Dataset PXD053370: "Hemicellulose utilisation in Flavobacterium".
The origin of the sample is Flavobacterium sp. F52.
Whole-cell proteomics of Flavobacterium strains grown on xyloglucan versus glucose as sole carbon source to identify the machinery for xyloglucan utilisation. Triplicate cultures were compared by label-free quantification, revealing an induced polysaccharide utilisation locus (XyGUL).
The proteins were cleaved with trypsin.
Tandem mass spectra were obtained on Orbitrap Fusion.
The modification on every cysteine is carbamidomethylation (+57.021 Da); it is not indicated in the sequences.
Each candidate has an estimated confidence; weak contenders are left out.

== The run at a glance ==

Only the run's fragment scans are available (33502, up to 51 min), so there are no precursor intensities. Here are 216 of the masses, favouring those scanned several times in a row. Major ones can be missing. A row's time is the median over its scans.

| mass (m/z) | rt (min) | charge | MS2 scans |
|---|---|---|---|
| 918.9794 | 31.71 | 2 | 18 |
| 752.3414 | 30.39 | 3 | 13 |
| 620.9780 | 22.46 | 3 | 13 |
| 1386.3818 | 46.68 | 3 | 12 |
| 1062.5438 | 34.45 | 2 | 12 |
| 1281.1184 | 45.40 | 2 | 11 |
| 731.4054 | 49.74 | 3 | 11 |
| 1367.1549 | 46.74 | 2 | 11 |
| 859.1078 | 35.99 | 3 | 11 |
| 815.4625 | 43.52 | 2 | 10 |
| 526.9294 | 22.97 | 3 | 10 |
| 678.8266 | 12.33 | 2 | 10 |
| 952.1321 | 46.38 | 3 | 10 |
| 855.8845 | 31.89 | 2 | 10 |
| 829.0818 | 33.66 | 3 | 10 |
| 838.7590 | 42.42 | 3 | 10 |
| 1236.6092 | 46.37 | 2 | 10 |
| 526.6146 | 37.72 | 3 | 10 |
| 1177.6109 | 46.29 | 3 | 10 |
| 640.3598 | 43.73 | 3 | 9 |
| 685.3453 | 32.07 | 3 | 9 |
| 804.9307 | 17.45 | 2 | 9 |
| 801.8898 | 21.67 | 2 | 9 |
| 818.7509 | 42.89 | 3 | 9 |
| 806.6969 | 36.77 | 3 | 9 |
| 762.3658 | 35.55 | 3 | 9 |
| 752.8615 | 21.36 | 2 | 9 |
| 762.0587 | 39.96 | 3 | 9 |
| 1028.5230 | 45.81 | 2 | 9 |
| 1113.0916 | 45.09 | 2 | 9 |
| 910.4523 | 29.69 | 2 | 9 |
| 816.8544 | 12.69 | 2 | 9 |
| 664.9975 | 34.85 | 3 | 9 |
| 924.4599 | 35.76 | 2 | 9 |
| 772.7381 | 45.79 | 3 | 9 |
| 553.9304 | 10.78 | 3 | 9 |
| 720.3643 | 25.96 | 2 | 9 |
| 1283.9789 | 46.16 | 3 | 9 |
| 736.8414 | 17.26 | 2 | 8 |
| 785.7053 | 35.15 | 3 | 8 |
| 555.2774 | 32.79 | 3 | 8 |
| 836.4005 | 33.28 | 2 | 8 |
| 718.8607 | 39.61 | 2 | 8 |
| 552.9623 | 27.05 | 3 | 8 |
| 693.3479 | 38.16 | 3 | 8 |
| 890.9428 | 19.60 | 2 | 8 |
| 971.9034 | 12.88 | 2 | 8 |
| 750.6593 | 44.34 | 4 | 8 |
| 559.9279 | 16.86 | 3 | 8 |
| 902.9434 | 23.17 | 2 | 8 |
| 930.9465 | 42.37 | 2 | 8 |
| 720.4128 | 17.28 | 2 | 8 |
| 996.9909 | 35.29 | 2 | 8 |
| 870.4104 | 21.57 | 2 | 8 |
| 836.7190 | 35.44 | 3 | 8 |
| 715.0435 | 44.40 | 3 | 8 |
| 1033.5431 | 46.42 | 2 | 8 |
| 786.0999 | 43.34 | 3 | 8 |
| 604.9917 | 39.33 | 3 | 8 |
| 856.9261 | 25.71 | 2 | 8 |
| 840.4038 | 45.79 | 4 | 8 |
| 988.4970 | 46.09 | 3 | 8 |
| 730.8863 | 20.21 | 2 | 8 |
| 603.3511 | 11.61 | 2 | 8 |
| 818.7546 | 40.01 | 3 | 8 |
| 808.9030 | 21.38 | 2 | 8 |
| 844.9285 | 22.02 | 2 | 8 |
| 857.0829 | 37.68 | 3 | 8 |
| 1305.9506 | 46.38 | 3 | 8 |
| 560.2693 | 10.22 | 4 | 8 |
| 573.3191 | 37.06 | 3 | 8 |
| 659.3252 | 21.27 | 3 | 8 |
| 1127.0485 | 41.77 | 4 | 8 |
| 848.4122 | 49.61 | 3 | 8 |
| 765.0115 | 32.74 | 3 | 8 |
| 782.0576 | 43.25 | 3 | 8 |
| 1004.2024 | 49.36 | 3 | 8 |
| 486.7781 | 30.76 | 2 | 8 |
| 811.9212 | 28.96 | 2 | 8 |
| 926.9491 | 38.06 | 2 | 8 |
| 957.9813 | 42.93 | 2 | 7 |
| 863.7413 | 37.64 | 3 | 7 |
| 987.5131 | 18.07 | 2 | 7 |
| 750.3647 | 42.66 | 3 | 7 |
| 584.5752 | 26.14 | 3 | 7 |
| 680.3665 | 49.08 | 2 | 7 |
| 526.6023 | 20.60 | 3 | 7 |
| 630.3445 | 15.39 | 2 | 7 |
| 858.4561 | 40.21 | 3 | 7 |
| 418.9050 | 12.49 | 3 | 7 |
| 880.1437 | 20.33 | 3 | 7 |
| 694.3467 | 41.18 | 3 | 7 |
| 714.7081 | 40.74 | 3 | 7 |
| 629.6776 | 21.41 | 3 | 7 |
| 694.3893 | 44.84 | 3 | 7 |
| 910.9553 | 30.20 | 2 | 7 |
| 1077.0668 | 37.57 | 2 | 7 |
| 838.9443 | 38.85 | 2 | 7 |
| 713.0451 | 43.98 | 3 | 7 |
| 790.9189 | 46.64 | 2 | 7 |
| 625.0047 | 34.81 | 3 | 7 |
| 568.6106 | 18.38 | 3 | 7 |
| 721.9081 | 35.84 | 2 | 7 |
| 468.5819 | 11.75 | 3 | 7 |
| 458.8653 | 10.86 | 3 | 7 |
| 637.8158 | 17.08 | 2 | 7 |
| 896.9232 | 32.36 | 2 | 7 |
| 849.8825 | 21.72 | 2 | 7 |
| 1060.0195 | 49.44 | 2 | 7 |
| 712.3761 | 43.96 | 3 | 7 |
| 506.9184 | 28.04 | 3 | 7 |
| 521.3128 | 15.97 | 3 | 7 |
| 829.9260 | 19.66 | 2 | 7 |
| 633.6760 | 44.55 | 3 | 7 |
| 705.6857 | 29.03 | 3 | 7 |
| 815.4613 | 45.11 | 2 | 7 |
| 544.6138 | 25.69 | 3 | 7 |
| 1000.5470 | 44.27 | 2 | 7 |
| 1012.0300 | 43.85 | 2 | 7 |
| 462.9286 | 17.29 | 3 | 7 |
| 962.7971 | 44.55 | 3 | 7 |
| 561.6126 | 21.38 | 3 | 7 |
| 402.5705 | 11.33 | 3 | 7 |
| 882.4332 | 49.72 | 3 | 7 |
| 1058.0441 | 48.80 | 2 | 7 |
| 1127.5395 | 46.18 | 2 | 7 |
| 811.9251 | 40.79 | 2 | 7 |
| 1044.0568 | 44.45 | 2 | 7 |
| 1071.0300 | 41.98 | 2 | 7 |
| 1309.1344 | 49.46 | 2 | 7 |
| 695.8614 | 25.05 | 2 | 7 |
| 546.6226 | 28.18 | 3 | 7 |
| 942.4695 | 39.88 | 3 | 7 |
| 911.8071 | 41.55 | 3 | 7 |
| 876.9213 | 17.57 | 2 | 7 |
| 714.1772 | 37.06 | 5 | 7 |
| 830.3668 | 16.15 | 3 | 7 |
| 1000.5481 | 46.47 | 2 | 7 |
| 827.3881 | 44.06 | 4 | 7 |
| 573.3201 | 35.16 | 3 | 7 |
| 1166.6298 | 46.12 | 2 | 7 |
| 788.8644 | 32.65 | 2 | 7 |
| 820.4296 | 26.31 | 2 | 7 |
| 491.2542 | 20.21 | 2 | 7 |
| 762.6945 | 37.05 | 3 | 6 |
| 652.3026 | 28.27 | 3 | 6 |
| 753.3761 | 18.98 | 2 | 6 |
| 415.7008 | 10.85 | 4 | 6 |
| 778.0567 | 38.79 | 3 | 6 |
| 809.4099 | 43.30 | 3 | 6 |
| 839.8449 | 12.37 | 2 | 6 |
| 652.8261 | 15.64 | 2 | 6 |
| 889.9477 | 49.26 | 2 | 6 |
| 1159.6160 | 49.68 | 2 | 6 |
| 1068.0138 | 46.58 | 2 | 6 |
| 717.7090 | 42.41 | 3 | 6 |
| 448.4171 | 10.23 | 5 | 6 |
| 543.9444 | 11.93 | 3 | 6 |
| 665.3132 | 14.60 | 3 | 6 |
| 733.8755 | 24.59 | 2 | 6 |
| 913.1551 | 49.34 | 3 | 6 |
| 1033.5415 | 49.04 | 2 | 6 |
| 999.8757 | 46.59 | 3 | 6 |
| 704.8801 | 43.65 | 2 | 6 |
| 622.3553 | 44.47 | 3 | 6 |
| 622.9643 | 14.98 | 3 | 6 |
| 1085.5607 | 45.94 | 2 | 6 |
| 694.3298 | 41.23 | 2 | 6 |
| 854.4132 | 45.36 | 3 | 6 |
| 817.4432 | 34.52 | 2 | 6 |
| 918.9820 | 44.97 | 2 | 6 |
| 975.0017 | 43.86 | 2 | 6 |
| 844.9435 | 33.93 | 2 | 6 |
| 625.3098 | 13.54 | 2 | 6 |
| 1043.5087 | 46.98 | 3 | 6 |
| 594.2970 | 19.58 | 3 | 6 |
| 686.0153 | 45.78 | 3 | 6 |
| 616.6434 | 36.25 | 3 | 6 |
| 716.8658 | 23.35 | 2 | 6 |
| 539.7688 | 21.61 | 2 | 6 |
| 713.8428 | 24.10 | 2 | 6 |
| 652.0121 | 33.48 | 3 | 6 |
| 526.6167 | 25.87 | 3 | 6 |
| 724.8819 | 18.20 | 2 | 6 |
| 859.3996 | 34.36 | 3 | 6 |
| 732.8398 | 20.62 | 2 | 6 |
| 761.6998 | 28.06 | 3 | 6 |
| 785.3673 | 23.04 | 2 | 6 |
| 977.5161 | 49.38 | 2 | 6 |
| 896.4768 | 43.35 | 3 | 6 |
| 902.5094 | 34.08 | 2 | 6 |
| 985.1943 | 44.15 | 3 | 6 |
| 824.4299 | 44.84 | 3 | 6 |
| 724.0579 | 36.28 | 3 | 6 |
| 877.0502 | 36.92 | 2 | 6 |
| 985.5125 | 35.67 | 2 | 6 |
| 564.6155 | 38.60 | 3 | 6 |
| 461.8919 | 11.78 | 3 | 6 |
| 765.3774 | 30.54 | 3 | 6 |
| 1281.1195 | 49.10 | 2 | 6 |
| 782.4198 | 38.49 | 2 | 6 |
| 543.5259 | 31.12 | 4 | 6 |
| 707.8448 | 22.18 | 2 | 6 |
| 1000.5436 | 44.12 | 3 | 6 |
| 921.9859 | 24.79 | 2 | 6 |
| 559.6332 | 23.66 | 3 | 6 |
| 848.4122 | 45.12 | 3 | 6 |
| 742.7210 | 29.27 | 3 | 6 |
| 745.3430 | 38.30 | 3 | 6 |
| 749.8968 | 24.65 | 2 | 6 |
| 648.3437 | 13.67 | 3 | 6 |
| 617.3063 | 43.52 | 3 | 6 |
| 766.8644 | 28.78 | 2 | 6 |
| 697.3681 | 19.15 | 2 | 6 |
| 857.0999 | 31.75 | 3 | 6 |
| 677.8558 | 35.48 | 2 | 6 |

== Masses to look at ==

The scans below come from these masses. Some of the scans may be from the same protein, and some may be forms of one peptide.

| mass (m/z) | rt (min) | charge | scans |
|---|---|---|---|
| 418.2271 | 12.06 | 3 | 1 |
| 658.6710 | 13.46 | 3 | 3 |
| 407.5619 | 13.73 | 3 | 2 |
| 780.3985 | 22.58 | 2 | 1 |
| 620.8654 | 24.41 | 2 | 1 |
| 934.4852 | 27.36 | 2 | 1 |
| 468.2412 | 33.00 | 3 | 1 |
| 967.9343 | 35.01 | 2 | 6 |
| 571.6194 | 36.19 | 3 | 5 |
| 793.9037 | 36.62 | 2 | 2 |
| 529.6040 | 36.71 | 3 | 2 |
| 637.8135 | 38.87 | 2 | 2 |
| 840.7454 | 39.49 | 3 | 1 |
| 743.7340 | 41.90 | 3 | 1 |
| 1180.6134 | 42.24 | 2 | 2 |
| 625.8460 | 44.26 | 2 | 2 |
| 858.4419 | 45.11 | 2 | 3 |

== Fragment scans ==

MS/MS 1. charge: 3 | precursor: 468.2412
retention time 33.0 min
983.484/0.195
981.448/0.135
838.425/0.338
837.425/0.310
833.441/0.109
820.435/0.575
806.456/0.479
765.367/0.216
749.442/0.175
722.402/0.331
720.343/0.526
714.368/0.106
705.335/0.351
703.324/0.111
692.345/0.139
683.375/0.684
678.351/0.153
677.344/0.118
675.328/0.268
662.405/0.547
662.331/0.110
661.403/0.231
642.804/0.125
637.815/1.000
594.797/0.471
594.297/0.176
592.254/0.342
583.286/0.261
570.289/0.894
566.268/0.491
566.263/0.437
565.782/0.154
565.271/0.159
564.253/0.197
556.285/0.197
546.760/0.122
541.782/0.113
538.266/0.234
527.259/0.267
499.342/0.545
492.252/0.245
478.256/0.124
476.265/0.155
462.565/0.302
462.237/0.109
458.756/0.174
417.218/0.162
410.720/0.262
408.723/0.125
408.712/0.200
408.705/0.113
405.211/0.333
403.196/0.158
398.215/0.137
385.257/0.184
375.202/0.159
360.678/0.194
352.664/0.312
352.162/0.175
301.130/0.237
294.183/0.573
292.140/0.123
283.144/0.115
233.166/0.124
Suggested sequence: KSGFYHLFEFK (near certain, 99%)
Interpreted peaks: y_2 = 294.183 | y_4 = 570.289 | y_5 = 683.375 | y_6 = 820.435 | y_6++ = 410.720 | y_7 = 983.484 | y_7++ = 492.252 | y_8++ = 565.782 | y_9++ = 594.297 | y_10++ = 637.815 | b_5 = 583.286 | b_6 = 720.343 | b_6++ = 360.678 | b_7 = 833.441 | b_7++ = 417.218 | y_3-H2O = 405.211 | b_4-NH3 = 403.196 | b_5-H2O = 565.271 | b_5-NH3 = 566.263 | b_5-H2O++ = 283.144 | b_6-NH3 = 703.324 | b_6-NH3++ = 352.162 | b_7-NH3++ = 408.705 | b_9-NH3++ = 546.760 | a_6 = 692.345 | parent-H2O+++ = 462.237 | parent-NH3+++ = 462.565 | internal YH = 301.130 | internal HLF = 398.215 | internal HLFE = 527.259

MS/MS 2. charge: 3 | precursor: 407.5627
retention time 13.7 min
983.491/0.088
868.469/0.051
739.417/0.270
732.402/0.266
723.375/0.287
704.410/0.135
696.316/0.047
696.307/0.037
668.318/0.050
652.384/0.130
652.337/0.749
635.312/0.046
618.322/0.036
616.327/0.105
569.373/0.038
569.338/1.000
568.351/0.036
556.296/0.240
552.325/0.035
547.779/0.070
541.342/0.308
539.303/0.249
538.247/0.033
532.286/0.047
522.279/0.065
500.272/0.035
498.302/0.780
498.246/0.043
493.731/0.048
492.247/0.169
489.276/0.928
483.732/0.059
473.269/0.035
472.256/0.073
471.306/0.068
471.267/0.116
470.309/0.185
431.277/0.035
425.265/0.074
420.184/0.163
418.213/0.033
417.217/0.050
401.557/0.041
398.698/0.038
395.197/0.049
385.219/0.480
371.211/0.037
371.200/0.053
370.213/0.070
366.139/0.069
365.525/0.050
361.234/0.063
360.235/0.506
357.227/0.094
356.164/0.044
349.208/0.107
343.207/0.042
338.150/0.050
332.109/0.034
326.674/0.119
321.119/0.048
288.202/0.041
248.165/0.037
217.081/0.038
Suggested sequence: RVELAYEGKR (near certain, 99%)
Interpreted peaks: y_3 = 360.235 | y_4 = 489.276 | y_5 = 652.337 | y_5++ = 326.674 | y_6 = 723.375 | b_3 = 385.219 | b_4 = 498.302 | b_5 = 569.338 | b_6 = 732.402 | y_3-NH3 = 343.207 | y_4-H2O = 471.267 | y_5-NH3 = 635.312 | a_3 = 357.227 | a_4 = 470.309 | a_5 = 541.342 | a_6 = 704.410 | parent-H2O+++ = 401.557

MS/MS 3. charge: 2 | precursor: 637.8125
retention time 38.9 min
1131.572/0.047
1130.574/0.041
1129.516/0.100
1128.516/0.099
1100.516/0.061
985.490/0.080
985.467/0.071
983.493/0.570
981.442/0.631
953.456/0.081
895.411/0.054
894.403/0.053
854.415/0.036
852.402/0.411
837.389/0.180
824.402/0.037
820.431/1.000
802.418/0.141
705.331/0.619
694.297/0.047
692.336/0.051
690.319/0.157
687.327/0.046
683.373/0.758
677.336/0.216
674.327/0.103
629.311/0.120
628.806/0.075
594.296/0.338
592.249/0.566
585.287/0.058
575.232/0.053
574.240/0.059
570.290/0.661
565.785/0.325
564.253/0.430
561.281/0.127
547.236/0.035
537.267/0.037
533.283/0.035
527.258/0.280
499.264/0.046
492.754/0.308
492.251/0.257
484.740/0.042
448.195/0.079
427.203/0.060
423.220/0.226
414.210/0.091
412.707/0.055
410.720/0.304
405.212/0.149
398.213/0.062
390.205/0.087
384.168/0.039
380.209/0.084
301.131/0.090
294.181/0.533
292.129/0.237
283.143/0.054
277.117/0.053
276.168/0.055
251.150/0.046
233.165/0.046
Relative to scan 1, the neutral mass is about 128.09 Da lighter. Shared peaks include scan 1's y_4, y_5, y_6, y_6++, y_7, y_7++, y_8++ and y_9++. Shifted by that mass: scan 1's b_6 to 592.249 (b_5 here).
Suggested sequence: SGFYHLFEFK (near certain, 99%)
Interpreted peaks: y_2 = 294.181 | y_3 = 423.220 | y_4 = 570.290 | y_5 = 683.373 | y_6 = 820.431 | y_6++ = 410.720 | y_7 = 983.493 | y_7++ = 492.251 | y_8++ = 565.785 | y_9++ = 594.296 | b_3 = 292.129 | b_5 = 592.249 | b_6 = 705.331 | b_7 = 852.402 | b_8 = 981.442 | b_9 = 1128.516 | y_2-H2O = 276.168 | y_3-H2O = 405.212 | y_6-H2O = 802.418 | y_9-H2O++ = 585.287 | b_5-H2O = 574.240 | b_6-H2O = 687.327 | a_5 = 564.253 | a_6 = 677.336 | a_7 = 824.402 | a_9 = 1100.516 | parent-H2O++ = 628.806 | internal HL = 251.150 | internal FE = 277.117 | internal YH = 301.131 | internal YHL = 414.210 | internal FYH = 448.195 | internal HLFE = 527.258 | internal LFEF = 537.267 | internal FYHL = 561.281 | y_7++ 13C = 492.754 | b_9 13C = 1129.516

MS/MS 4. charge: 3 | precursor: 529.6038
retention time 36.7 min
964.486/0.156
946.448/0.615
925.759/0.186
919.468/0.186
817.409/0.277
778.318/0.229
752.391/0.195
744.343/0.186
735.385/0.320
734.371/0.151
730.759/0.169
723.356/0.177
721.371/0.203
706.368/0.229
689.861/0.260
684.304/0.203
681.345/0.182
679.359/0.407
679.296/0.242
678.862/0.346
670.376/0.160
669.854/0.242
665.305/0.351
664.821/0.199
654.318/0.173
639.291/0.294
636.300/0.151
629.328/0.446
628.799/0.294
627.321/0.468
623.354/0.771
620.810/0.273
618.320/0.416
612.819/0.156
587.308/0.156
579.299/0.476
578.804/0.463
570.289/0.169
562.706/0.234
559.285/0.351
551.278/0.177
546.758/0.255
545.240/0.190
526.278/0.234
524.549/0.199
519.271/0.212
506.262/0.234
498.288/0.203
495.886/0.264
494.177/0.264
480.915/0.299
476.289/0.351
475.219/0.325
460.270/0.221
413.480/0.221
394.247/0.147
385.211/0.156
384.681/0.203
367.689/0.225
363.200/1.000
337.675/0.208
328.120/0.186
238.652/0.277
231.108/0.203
Suggested sequence: ETVTKFEEFLTSR (near certain, 99%)
Interpreted peaks: y_3 = 363.200 | y_4 = 476.289 | y_5 = 623.354 | y_6 = 752.391 | y_9++ = 578.804 | y_10++ = 629.328 | y_11++ = 678.862 | b_6 = 706.368 | b_10++ = 612.819 | y_9-NH3++ = 570.289 | y_10-NH3++ = 620.810 | y_11-H2O++ = 669.854 | b_7-H2O = 817.409 | b_8-H2O = 946.448 | internal TKFE = 506.262 | y_11++ 13C = 679.359

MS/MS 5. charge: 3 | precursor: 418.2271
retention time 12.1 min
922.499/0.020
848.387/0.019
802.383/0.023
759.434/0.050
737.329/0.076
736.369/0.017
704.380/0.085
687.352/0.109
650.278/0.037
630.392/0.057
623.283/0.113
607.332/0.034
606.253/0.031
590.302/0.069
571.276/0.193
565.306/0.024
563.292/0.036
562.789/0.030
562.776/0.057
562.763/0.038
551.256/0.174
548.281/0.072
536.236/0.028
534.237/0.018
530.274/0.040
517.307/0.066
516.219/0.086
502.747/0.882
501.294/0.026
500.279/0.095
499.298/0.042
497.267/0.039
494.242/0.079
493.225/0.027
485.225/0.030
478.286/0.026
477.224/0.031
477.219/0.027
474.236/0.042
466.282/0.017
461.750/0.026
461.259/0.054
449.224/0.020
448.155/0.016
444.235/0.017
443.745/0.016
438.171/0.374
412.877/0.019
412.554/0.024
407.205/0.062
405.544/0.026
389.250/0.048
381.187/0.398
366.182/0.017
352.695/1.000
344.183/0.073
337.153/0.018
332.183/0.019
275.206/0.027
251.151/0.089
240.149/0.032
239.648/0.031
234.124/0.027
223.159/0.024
Suggested sequence: KMAYEIQNKK (very likely, 90%)
Interpreted peaks: y_2 = 275.206 | y_3 = 389.250 | y_4 = 517.307 | y_5 = 630.392 | y_6 = 759.434 | y_7 = 922.499 | y_7++ = 461.750 | y_8++ = 497.267 | y_9++ = 562.789 | b_4 = 494.242 | b_5 = 623.283 | b_6 = 736.369 | y_4-H2O = 499.298 | y_4-NH3 = 500.279 | b_4-NH3 = 477.219 | b_5-NH3 = 606.253 | parent-NH3+++ = 412.554 | y_9++ 13C = 563.292

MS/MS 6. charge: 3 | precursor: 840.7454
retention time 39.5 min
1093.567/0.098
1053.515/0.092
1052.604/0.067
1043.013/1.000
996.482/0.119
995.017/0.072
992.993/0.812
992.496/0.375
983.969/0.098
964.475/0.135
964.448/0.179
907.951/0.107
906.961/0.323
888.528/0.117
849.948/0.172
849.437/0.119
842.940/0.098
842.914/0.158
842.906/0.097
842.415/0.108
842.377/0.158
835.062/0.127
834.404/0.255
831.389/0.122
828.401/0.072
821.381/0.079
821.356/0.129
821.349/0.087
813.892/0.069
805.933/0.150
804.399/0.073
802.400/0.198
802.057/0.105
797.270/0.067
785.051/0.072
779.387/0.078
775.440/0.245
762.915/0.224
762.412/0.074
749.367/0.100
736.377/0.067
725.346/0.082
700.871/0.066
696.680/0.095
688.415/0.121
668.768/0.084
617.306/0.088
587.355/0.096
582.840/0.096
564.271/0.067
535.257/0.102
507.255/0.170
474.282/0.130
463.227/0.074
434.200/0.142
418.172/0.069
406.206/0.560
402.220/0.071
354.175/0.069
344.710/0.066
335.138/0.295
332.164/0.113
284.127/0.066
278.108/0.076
Suggested sequence: not identified

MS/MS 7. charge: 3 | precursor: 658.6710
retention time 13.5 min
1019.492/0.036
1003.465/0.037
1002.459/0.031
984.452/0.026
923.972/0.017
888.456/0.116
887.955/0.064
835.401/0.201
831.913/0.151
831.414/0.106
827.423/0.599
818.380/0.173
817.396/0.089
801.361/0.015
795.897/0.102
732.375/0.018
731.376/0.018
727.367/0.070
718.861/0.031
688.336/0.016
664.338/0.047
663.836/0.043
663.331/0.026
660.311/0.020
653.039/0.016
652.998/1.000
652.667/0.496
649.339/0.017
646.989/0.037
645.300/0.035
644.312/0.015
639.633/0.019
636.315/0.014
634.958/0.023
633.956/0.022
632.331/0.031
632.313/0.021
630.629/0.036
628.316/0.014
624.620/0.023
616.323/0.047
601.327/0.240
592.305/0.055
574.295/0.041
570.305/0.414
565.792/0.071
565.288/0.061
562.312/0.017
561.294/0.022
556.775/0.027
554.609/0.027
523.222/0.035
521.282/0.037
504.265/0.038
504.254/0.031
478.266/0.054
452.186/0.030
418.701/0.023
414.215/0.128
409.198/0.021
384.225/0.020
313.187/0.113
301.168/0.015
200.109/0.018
Suggested sequence: QAIAHQADPSKPEPEVTR (near certain, 99%)
Interpreted peaks: y_5 = 601.327 | y_5++ = 301.168 | y_7 = 827.423 | y_7++ = 414.215 | y_8++ = 478.266 | y_10++ = 570.305 | y_12++ = 663.331 | y_13++ = 727.367 | y_14++ = 795.897 | y_15++ = 831.414 | y_15+++ = 554.609 | y_16++ = 887.955 | y_16+++ = 592.305 | b_3 = 313.187 | b_4 = 384.225 | b_5 = 521.282 | b_6 = 649.339 | b_8 = 835.401 | b_10 = 1019.492 | b_11++ = 574.295 | y_10-H2O++ = 561.294 | y_13-NH3++ = 718.861 | b_5-NH3 = 504.254 | b_6-NH3 = 632.313 | b_8-H2O = 817.396 | b_8-NH3 = 818.380 | b_8-H2O++ = 409.198 | b_10-NH3 = 1002.459 | b_11-H2O++ = 565.288 | parent-H2O+++ = 652.667 | parent-NH3+++ = 652.998 | internal HQAD = 452.186 | b_11-H2O++ 13C = 565.792 | y_15++ 13C = 831.913 | y_16++ 13C = 888.456 | b_10-NH3 13C = 1003.465

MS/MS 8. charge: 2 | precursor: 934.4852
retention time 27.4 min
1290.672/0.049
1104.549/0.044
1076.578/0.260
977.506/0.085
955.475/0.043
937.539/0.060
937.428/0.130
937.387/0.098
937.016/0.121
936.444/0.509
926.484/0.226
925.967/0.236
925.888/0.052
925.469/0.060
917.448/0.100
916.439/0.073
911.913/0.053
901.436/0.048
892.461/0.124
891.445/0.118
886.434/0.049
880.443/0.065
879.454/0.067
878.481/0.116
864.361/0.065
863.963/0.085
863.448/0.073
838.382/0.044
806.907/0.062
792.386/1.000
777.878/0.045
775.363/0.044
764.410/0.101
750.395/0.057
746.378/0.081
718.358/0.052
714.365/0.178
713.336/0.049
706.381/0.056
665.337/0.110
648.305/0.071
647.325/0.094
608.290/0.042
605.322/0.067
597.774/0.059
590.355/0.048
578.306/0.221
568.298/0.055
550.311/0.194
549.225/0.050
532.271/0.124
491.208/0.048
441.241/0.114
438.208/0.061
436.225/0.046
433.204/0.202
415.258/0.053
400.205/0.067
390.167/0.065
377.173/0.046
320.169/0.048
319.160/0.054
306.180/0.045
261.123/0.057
Suggested sequence: AAINAHSVNVVPYVNGDK (near certain, 99%)
Interpreted peaks: y_3 = 319.160 | y_4 = 433.204 | y_5 = 532.271 | y_7 = 792.386 | y_8 = 891.445 | y_10 = 1104.549 | y_12 = 1290.672 | y_13++ = 714.365 | y_15++ = 806.907 | y_16++ = 863.448 | b_5 = 441.241 | b_6 = 578.306 | b_7 = 665.337 | b_8 = 764.410 | b_10 = 977.506 | b_11 = 1076.578 | y_7-NH3 = 775.363 | b_7-H2O = 647.325 | b_7-NH3 = 648.305 | a_6 = 550.311 | parent-H2O++ = 925.469 | parent-NH3++ = 925.967 | internal PY = 261.123 | internal HSVN = 438.208

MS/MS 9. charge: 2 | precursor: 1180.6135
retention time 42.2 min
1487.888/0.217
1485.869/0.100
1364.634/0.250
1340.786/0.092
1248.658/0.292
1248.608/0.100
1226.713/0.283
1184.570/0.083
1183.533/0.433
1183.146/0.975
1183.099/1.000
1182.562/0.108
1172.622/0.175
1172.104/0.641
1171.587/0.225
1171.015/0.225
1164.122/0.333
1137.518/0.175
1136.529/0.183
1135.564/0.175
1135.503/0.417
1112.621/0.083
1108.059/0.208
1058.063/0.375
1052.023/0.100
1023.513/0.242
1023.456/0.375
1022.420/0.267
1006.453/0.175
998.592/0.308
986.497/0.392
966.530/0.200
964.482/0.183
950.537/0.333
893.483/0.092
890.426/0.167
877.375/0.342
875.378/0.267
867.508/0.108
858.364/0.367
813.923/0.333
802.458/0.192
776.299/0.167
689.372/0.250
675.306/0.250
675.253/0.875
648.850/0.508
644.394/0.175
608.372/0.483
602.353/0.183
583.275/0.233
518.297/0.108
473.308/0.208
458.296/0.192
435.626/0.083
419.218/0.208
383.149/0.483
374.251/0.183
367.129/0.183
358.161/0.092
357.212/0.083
Suggested sequence: MNHYETVFILNPVLSEVQVK (near certain, 99%)
Interpreted peaks: y_4 = 473.308 | y_5 = 602.353 | y_6 = 689.372 | y_7 = 802.458 | y_9 = 998.592 | y_10 = 1112.621 | y_13 = 1485.869 | y_18++ = 1058.063 | b_3 = 383.149 | b_5 = 675.253 | b_6 = 776.299 | b_7 = 875.378 | b_8 = 1022.420 | b_9 = 1135.503 | b_10 = 1248.608 | y_3-NH3 = 357.212 | parent-NH3++ = 1172.104

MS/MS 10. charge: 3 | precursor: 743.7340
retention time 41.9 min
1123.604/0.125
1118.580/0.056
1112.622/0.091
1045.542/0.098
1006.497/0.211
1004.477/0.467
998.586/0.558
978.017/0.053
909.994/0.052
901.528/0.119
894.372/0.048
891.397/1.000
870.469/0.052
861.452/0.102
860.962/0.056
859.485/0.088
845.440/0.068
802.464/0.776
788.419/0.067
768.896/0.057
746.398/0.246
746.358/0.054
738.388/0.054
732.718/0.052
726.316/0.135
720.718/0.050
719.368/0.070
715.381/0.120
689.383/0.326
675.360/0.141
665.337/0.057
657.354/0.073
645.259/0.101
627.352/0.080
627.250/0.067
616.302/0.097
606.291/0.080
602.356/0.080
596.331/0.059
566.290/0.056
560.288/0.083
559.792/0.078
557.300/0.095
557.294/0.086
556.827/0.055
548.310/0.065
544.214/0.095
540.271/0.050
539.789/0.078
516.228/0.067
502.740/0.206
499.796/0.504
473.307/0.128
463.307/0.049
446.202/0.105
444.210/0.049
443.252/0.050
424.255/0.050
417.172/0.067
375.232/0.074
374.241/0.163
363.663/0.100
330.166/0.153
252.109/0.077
Compared with scan 9, this peptide measures about 131.03 Da lighter. Shared peaks include scan 9's y_4, y_5, y_6, y_7, y_9 and y_10. Moved by the same mass: scan 9's b_5 to 544.214 (b_4 here), b_6 to 645.259 (b_5 here), b_8 to 891.397 (b_7 here), b_9 to 1004.477 (b_8 here).
Suggested sequence: NHYETVFILNPVLSEVQVK (near certain, 99%)
Interpreted peaks: y_3 = 374.241 | y_4 = 473.307 | y_5 = 602.356 | y_6 = 689.383 | y_7 = 802.464 | y_8 = 901.528 | y_9 = 998.586 | y_9++ = 499.796 | y_10 = 1112.622 | y_10++ = 556.827 | b_2 = 252.109 | b_4 = 544.214 | b_5 = 645.259 | b_7 = 891.397 | b_7++ = 446.202 | b_8 = 1004.477 | b_8++ = 502.740 | b_10++ = 616.302 | y_10-NH3++ = 548.310 | b_5-H2O = 627.250 | b_6-H2O = 726.316 | b_6-H2O++ = 363.663 | internal ETV = 330.166 | internal LNPV = 424.255 | internal SEVQ = 444.210

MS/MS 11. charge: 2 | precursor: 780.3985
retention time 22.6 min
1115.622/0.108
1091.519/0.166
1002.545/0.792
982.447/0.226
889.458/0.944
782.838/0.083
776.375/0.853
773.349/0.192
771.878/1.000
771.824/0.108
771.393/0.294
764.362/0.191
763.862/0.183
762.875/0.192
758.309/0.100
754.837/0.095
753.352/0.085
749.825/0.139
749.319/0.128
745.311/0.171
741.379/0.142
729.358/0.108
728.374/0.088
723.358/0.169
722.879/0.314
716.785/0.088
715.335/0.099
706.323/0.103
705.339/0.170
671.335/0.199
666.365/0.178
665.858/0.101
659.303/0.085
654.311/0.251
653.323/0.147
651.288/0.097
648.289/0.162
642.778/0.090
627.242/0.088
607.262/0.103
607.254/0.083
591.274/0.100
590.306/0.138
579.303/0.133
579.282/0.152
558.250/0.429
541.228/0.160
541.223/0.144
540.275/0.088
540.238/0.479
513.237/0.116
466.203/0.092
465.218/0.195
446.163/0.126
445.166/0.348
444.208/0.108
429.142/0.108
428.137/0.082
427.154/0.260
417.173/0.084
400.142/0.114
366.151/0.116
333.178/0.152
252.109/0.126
Suggested sequence: DNNTLLIADEKADK (near certain, 99%)
Interpreted peaks: y_3 = 333.178 | y_5 = 590.306 | y_6 = 705.339 | y_7 = 776.375 | y_8 = 889.458 | y_9 = 1002.545 | y_10 = 1115.622 | y_12++ = 665.858 | y_13++ = 722.879 | b_4 = 445.166 | b_5 = 558.250 | b_6 = 671.335 | b_4-H2O = 427.154 | b_4-NH3 = 428.137 | b_5-H2O = 540.238 | b_5-NH3 = 541.223 | b_6-H2O = 653.323 | b_6-NH3 = 654.311 | a_4 = 417.173 | parent-H2O++ = 771.393 | parent-NH3++ = 771.878 | internal ADEK = 444.208

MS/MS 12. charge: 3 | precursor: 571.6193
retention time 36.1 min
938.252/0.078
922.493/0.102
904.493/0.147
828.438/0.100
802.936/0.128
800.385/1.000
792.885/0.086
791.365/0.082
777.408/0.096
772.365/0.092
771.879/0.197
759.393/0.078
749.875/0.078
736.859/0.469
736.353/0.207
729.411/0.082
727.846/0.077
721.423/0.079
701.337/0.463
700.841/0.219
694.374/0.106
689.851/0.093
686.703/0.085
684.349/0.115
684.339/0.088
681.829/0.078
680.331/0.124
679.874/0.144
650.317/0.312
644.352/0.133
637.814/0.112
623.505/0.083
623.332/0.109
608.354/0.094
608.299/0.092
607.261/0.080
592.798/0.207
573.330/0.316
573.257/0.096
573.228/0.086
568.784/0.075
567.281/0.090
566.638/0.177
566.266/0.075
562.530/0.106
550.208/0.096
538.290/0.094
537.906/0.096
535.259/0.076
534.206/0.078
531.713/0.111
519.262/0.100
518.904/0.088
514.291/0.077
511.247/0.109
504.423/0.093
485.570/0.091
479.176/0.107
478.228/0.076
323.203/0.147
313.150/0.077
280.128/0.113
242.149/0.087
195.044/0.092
Suggested sequence: IGAATDFDGNYKIEAK (near certain, 99%)
Interpreted peaks: y_8 = 922.493 | y_9++ = 519.262 | y_10++ = 592.798 | y_11++ = 650.317 | y_12++ = 700.841 | y_13++ = 736.353 | y_14++ = 771.879 | y_15++ = 800.385 | b_3 = 242.149 | b_8 = 791.365 | y_8-H2O = 904.493 | y_13-NH3++ = 727.846 | b_6-H2O = 511.247 | internal TDFD = 479.176

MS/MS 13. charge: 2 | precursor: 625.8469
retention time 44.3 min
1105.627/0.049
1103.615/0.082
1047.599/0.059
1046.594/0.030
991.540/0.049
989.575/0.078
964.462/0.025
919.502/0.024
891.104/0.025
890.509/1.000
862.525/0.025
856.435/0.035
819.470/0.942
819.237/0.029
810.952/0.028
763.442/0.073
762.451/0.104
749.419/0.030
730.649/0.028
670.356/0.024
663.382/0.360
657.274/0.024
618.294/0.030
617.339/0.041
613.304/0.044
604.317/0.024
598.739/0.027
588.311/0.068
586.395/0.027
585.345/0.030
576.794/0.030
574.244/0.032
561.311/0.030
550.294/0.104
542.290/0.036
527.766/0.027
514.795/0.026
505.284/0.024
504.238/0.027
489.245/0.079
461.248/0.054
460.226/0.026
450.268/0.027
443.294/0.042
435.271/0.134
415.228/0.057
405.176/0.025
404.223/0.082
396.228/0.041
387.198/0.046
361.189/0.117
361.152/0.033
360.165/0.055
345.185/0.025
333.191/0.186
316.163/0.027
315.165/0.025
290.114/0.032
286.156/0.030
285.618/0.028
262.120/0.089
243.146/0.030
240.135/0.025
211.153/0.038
Suggested sequence: FGGVAGVLDFLR (near certain, 99%)
Interpreted peaks: y_3 = 435.271 | y_4 = 550.294 | y_5 = 663.382 | y_6 = 762.451 | y_7 = 819.470 | y_8 = 890.509 | y_9 = 989.575 | y_10 = 1046.594 | y_11 = 1103.615 | b_3 = 262.120 | b_4 = 361.189 | b_6 = 489.245 | b_7 = 588.311 | y_10-H2O++ = 514.795 | a_4 = 333.191 | a_6 = 461.248 | parent-NH3++ = 617.339

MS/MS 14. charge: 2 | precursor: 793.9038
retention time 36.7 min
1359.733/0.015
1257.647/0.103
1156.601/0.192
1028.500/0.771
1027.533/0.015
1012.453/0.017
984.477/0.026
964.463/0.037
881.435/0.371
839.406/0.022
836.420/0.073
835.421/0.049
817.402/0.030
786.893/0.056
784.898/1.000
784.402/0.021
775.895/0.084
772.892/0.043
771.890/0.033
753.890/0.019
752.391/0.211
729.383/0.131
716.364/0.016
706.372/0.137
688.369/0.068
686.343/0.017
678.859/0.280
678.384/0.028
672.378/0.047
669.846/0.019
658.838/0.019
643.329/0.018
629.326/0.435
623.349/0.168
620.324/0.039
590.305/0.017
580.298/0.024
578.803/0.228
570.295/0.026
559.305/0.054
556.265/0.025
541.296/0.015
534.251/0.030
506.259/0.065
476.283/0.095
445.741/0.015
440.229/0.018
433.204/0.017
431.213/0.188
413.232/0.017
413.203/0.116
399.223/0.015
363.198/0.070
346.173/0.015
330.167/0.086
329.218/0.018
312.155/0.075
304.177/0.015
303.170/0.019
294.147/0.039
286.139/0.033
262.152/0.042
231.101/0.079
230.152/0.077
The same neutral mass as scan 4, at another charge and at about the same time. The peaks in common include scan 4's b_6, y_3, y_4, y_5, y_6, y_9++, y_10++ and y_11++.
Suggested sequence: ETVTKFEEFLTSR (near certain, 99%)
Interpreted peaks: y_2 = 262.152 | y_3 = 363.198 | y_4 = 476.283 | y_5 = 623.349 | y_6 = 752.391 | y_7 = 881.435 | y_8 = 1028.500 | y_9 = 1156.601 | y_9++ = 578.803 | y_10 = 1257.647 | y_10++ = 629.326 | y_11++ = 678.859 | y_12++ = 729.383 | b_2 = 231.101 | b_3 = 330.167 | b_4 = 431.213 | b_5 = 559.305 | b_6 = 706.372 | b_7 = 835.421 | b_8 = 964.463 | b_9++ = 556.265 | y_3-NH3 = 346.173 | y_9-NH3++ = 570.295 | y_10-H2O++ = 620.324 | y_11-H2O++ = 669.846 | b_3-H2O = 312.155 | b_4-H2O = 413.203 | b_5-H2O = 541.296 | b_6-H2O = 688.369 | b_7-H2O = 817.402 | a_6 = 678.384 | parent-H2O++ = 784.898 | internal TK = 230.152 | internal VTK = 329.218 | internal TKFE = 506.259 | internal KFEE = 534.251

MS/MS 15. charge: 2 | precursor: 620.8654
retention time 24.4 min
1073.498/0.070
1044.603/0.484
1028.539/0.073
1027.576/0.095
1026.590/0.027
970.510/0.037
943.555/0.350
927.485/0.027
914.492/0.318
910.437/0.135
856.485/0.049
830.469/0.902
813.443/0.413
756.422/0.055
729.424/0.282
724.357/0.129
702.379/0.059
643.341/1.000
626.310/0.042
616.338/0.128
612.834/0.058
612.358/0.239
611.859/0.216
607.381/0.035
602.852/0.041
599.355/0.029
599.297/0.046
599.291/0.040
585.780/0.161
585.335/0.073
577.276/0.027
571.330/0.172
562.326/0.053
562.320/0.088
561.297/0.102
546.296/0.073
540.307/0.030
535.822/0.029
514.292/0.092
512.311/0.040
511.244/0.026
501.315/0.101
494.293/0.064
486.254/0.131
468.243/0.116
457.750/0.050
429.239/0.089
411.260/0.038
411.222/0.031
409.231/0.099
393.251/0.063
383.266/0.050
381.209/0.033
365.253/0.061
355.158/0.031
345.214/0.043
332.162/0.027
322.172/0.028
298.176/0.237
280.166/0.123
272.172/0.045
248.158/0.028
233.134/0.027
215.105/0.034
Suggested sequence: (+26)-VATITIDRPTK (toss-up, 50%)
Interpreted peaks: y_2 = 248.158 | y_3 = 345.214 | y_4 = 501.315 | y_5 = 616.338 | y_6 = 729.424 | y_7 = 830.469 | y_8 = 943.555 | y_9 = 1044.603 | b_3 = 298.176 | b_4 = 411.260 | b_5 = 512.311 | y_7-NH3 = 813.443 | y_9-H2O = 1026.590 | y_9-NH3 = 1027.576 | y_9-NH3++ = 514.292 | b_3-H2O = 280.166 | b_4-H2O = 393.251 | b_5-H2O = 494.293 | b_6-H2O = 607.381 | a_4 = 383.266 | parent-H2O++ = 611.859 | parent-NH3++ = 612.358

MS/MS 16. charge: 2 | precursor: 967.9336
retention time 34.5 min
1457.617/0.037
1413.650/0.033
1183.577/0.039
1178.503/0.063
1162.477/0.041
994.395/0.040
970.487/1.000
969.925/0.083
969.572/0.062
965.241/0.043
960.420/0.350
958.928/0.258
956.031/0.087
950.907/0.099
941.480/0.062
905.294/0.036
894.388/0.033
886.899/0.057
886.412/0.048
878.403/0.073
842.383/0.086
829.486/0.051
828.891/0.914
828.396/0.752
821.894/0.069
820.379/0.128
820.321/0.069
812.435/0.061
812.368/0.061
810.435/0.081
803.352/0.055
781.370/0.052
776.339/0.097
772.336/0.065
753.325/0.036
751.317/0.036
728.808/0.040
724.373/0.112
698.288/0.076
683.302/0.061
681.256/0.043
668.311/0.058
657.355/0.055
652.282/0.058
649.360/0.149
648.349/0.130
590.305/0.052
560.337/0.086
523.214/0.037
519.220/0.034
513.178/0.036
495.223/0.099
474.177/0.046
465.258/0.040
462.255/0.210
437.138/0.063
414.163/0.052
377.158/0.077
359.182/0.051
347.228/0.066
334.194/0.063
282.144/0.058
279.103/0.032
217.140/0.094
Suggested sequence: no reliable match
Some peaks fit a peptide that may have been co-isolated: YDPFNNNQMYSVNSIK/2 at m/z 967.44, with y_3 = 347.228 | y_5 = 560.337 | y_7 = 810.435 | y_8 = 941.480 | y_10 = 1183.577

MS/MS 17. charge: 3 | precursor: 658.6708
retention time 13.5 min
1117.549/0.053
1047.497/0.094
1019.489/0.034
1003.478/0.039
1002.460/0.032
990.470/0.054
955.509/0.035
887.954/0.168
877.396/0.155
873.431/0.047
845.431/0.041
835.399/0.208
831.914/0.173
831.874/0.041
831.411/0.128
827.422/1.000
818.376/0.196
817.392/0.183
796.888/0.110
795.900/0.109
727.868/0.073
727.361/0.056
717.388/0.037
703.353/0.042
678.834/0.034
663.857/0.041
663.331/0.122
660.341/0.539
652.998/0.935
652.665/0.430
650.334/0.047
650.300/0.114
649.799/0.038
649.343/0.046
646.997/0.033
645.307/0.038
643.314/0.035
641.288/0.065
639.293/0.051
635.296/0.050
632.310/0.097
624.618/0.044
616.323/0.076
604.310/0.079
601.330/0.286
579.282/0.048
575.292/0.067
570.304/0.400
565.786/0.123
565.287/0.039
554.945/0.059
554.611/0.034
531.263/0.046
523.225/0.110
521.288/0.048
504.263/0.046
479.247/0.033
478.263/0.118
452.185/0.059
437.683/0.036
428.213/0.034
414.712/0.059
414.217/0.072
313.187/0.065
The same precursor as scan 7 and at about the same time. Shared peaks include that scan's y_8++, y_10++, y_12++, y_13++, y_14++, y_15++, y_15+++ and y_16++.
Suggested sequence: QAIAHQADPSKPEPEVTR (near certain, 99%)
Interpreted peaks: y_5 = 601.330 | y_7 = 827.422 | y_7++ = 414.217 | y_8 = 955.509 | y_8++ = 478.263 | y_10++ = 570.304 | y_12++ = 663.331 | y_13++ = 727.361 | y_14++ = 795.900 | y_15++ = 831.411 | y_15+++ = 554.611 | y_16++ = 887.954 | b_3 = 313.187 | b_5 = 521.288 | b_6 = 649.343 | b_8 = 835.399 | b_10 = 1019.489 | b_5-NH3 = 504.263 | b_6-NH3 = 632.310 | b_7-NH3 = 703.353 | b_8-H2O = 817.392 | b_8-NH3 = 818.376 | b_10-NH3 = 1002.460 | b_11-H2O++ = 565.287 | b_11-NH3++ = 565.786 | b_13-NH3++ = 678.834 | parent-H2O+++ = 652.665 | parent-NH3+++ = 652.998 | internal DPSK = 428.213 | internal HQAD = 452.185 | y_15+++ 13C = 554.945 | y_13++ 13C = 727.868 | y_15++ 13C = 831.914

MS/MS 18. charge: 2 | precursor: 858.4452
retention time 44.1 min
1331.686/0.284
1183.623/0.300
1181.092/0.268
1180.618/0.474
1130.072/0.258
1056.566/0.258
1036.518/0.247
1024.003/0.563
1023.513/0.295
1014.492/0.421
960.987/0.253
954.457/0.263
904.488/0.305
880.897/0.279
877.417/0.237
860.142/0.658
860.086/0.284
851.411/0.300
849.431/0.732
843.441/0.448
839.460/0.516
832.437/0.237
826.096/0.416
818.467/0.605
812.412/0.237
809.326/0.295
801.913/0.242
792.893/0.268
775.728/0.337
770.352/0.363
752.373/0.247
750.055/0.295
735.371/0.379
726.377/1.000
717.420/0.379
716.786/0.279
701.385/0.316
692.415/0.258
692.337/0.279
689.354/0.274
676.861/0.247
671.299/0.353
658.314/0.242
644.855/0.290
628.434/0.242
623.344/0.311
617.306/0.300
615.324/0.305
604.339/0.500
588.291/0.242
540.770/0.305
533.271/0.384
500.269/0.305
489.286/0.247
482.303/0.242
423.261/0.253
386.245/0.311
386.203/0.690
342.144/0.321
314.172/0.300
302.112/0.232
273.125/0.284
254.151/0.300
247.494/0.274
Suggested sequence: NTGIFTGWISYTLSR (very likely, 90%)
Interpreted peaks: y_6 = 726.377 | y_7 = 839.460 | b_4 = 386.203 | b_5 = 533.271 | b_8 = 877.417 | parent-H2O++ = 849.431

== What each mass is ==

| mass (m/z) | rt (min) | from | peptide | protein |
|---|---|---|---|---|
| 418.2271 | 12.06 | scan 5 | KMAYEIQNKK | rpsF |
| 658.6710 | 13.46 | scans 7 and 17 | QAIAHQADPSKPEPEVTR | - |
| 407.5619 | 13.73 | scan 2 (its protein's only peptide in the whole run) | RVELAYEGKR | SusD family protein (A0AAC9D2K0) (rests on one peptide) |
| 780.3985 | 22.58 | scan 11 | DNNTLLIADEKADK | - |
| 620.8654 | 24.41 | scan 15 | (+26)-VATITIDRPTK (uncertain) | - |
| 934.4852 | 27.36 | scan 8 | AAINAHSVNVVPYVNGDK | - |
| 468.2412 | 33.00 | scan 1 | KSGFYHLFEFK | rpsF |
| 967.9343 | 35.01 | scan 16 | unknown | - |
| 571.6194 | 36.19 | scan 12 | IGAATDFDGNYKIEAK | - |
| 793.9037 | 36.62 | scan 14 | ETVTKFEEFLTSR | rpsF |
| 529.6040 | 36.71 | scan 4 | ETVTKFEEFLTSR | rpsF |
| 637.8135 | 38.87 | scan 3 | SGFYHLFEFK | rpsF |
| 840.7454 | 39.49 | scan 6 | unknown | - |
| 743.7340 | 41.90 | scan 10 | NHYETVFILNPVLSEVQVK | rpsF |
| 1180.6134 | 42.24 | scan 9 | MNHYETVFILNPVLSEVQVK | rpsF |
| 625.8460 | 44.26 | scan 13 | FGGVAGVLDFLR | - |
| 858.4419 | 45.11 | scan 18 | NTGIFTGWISYTLSR | - |

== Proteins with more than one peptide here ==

- Scans 1, 3, 4, 5, 9, 10 and 14: 6 peptides of Small ribosomal subunit protein bS6 (rpsF, A0A444VSC3, Flavobacterium anhuiense). These scans cover residues 1-33 and 47-66 of its 113 residues.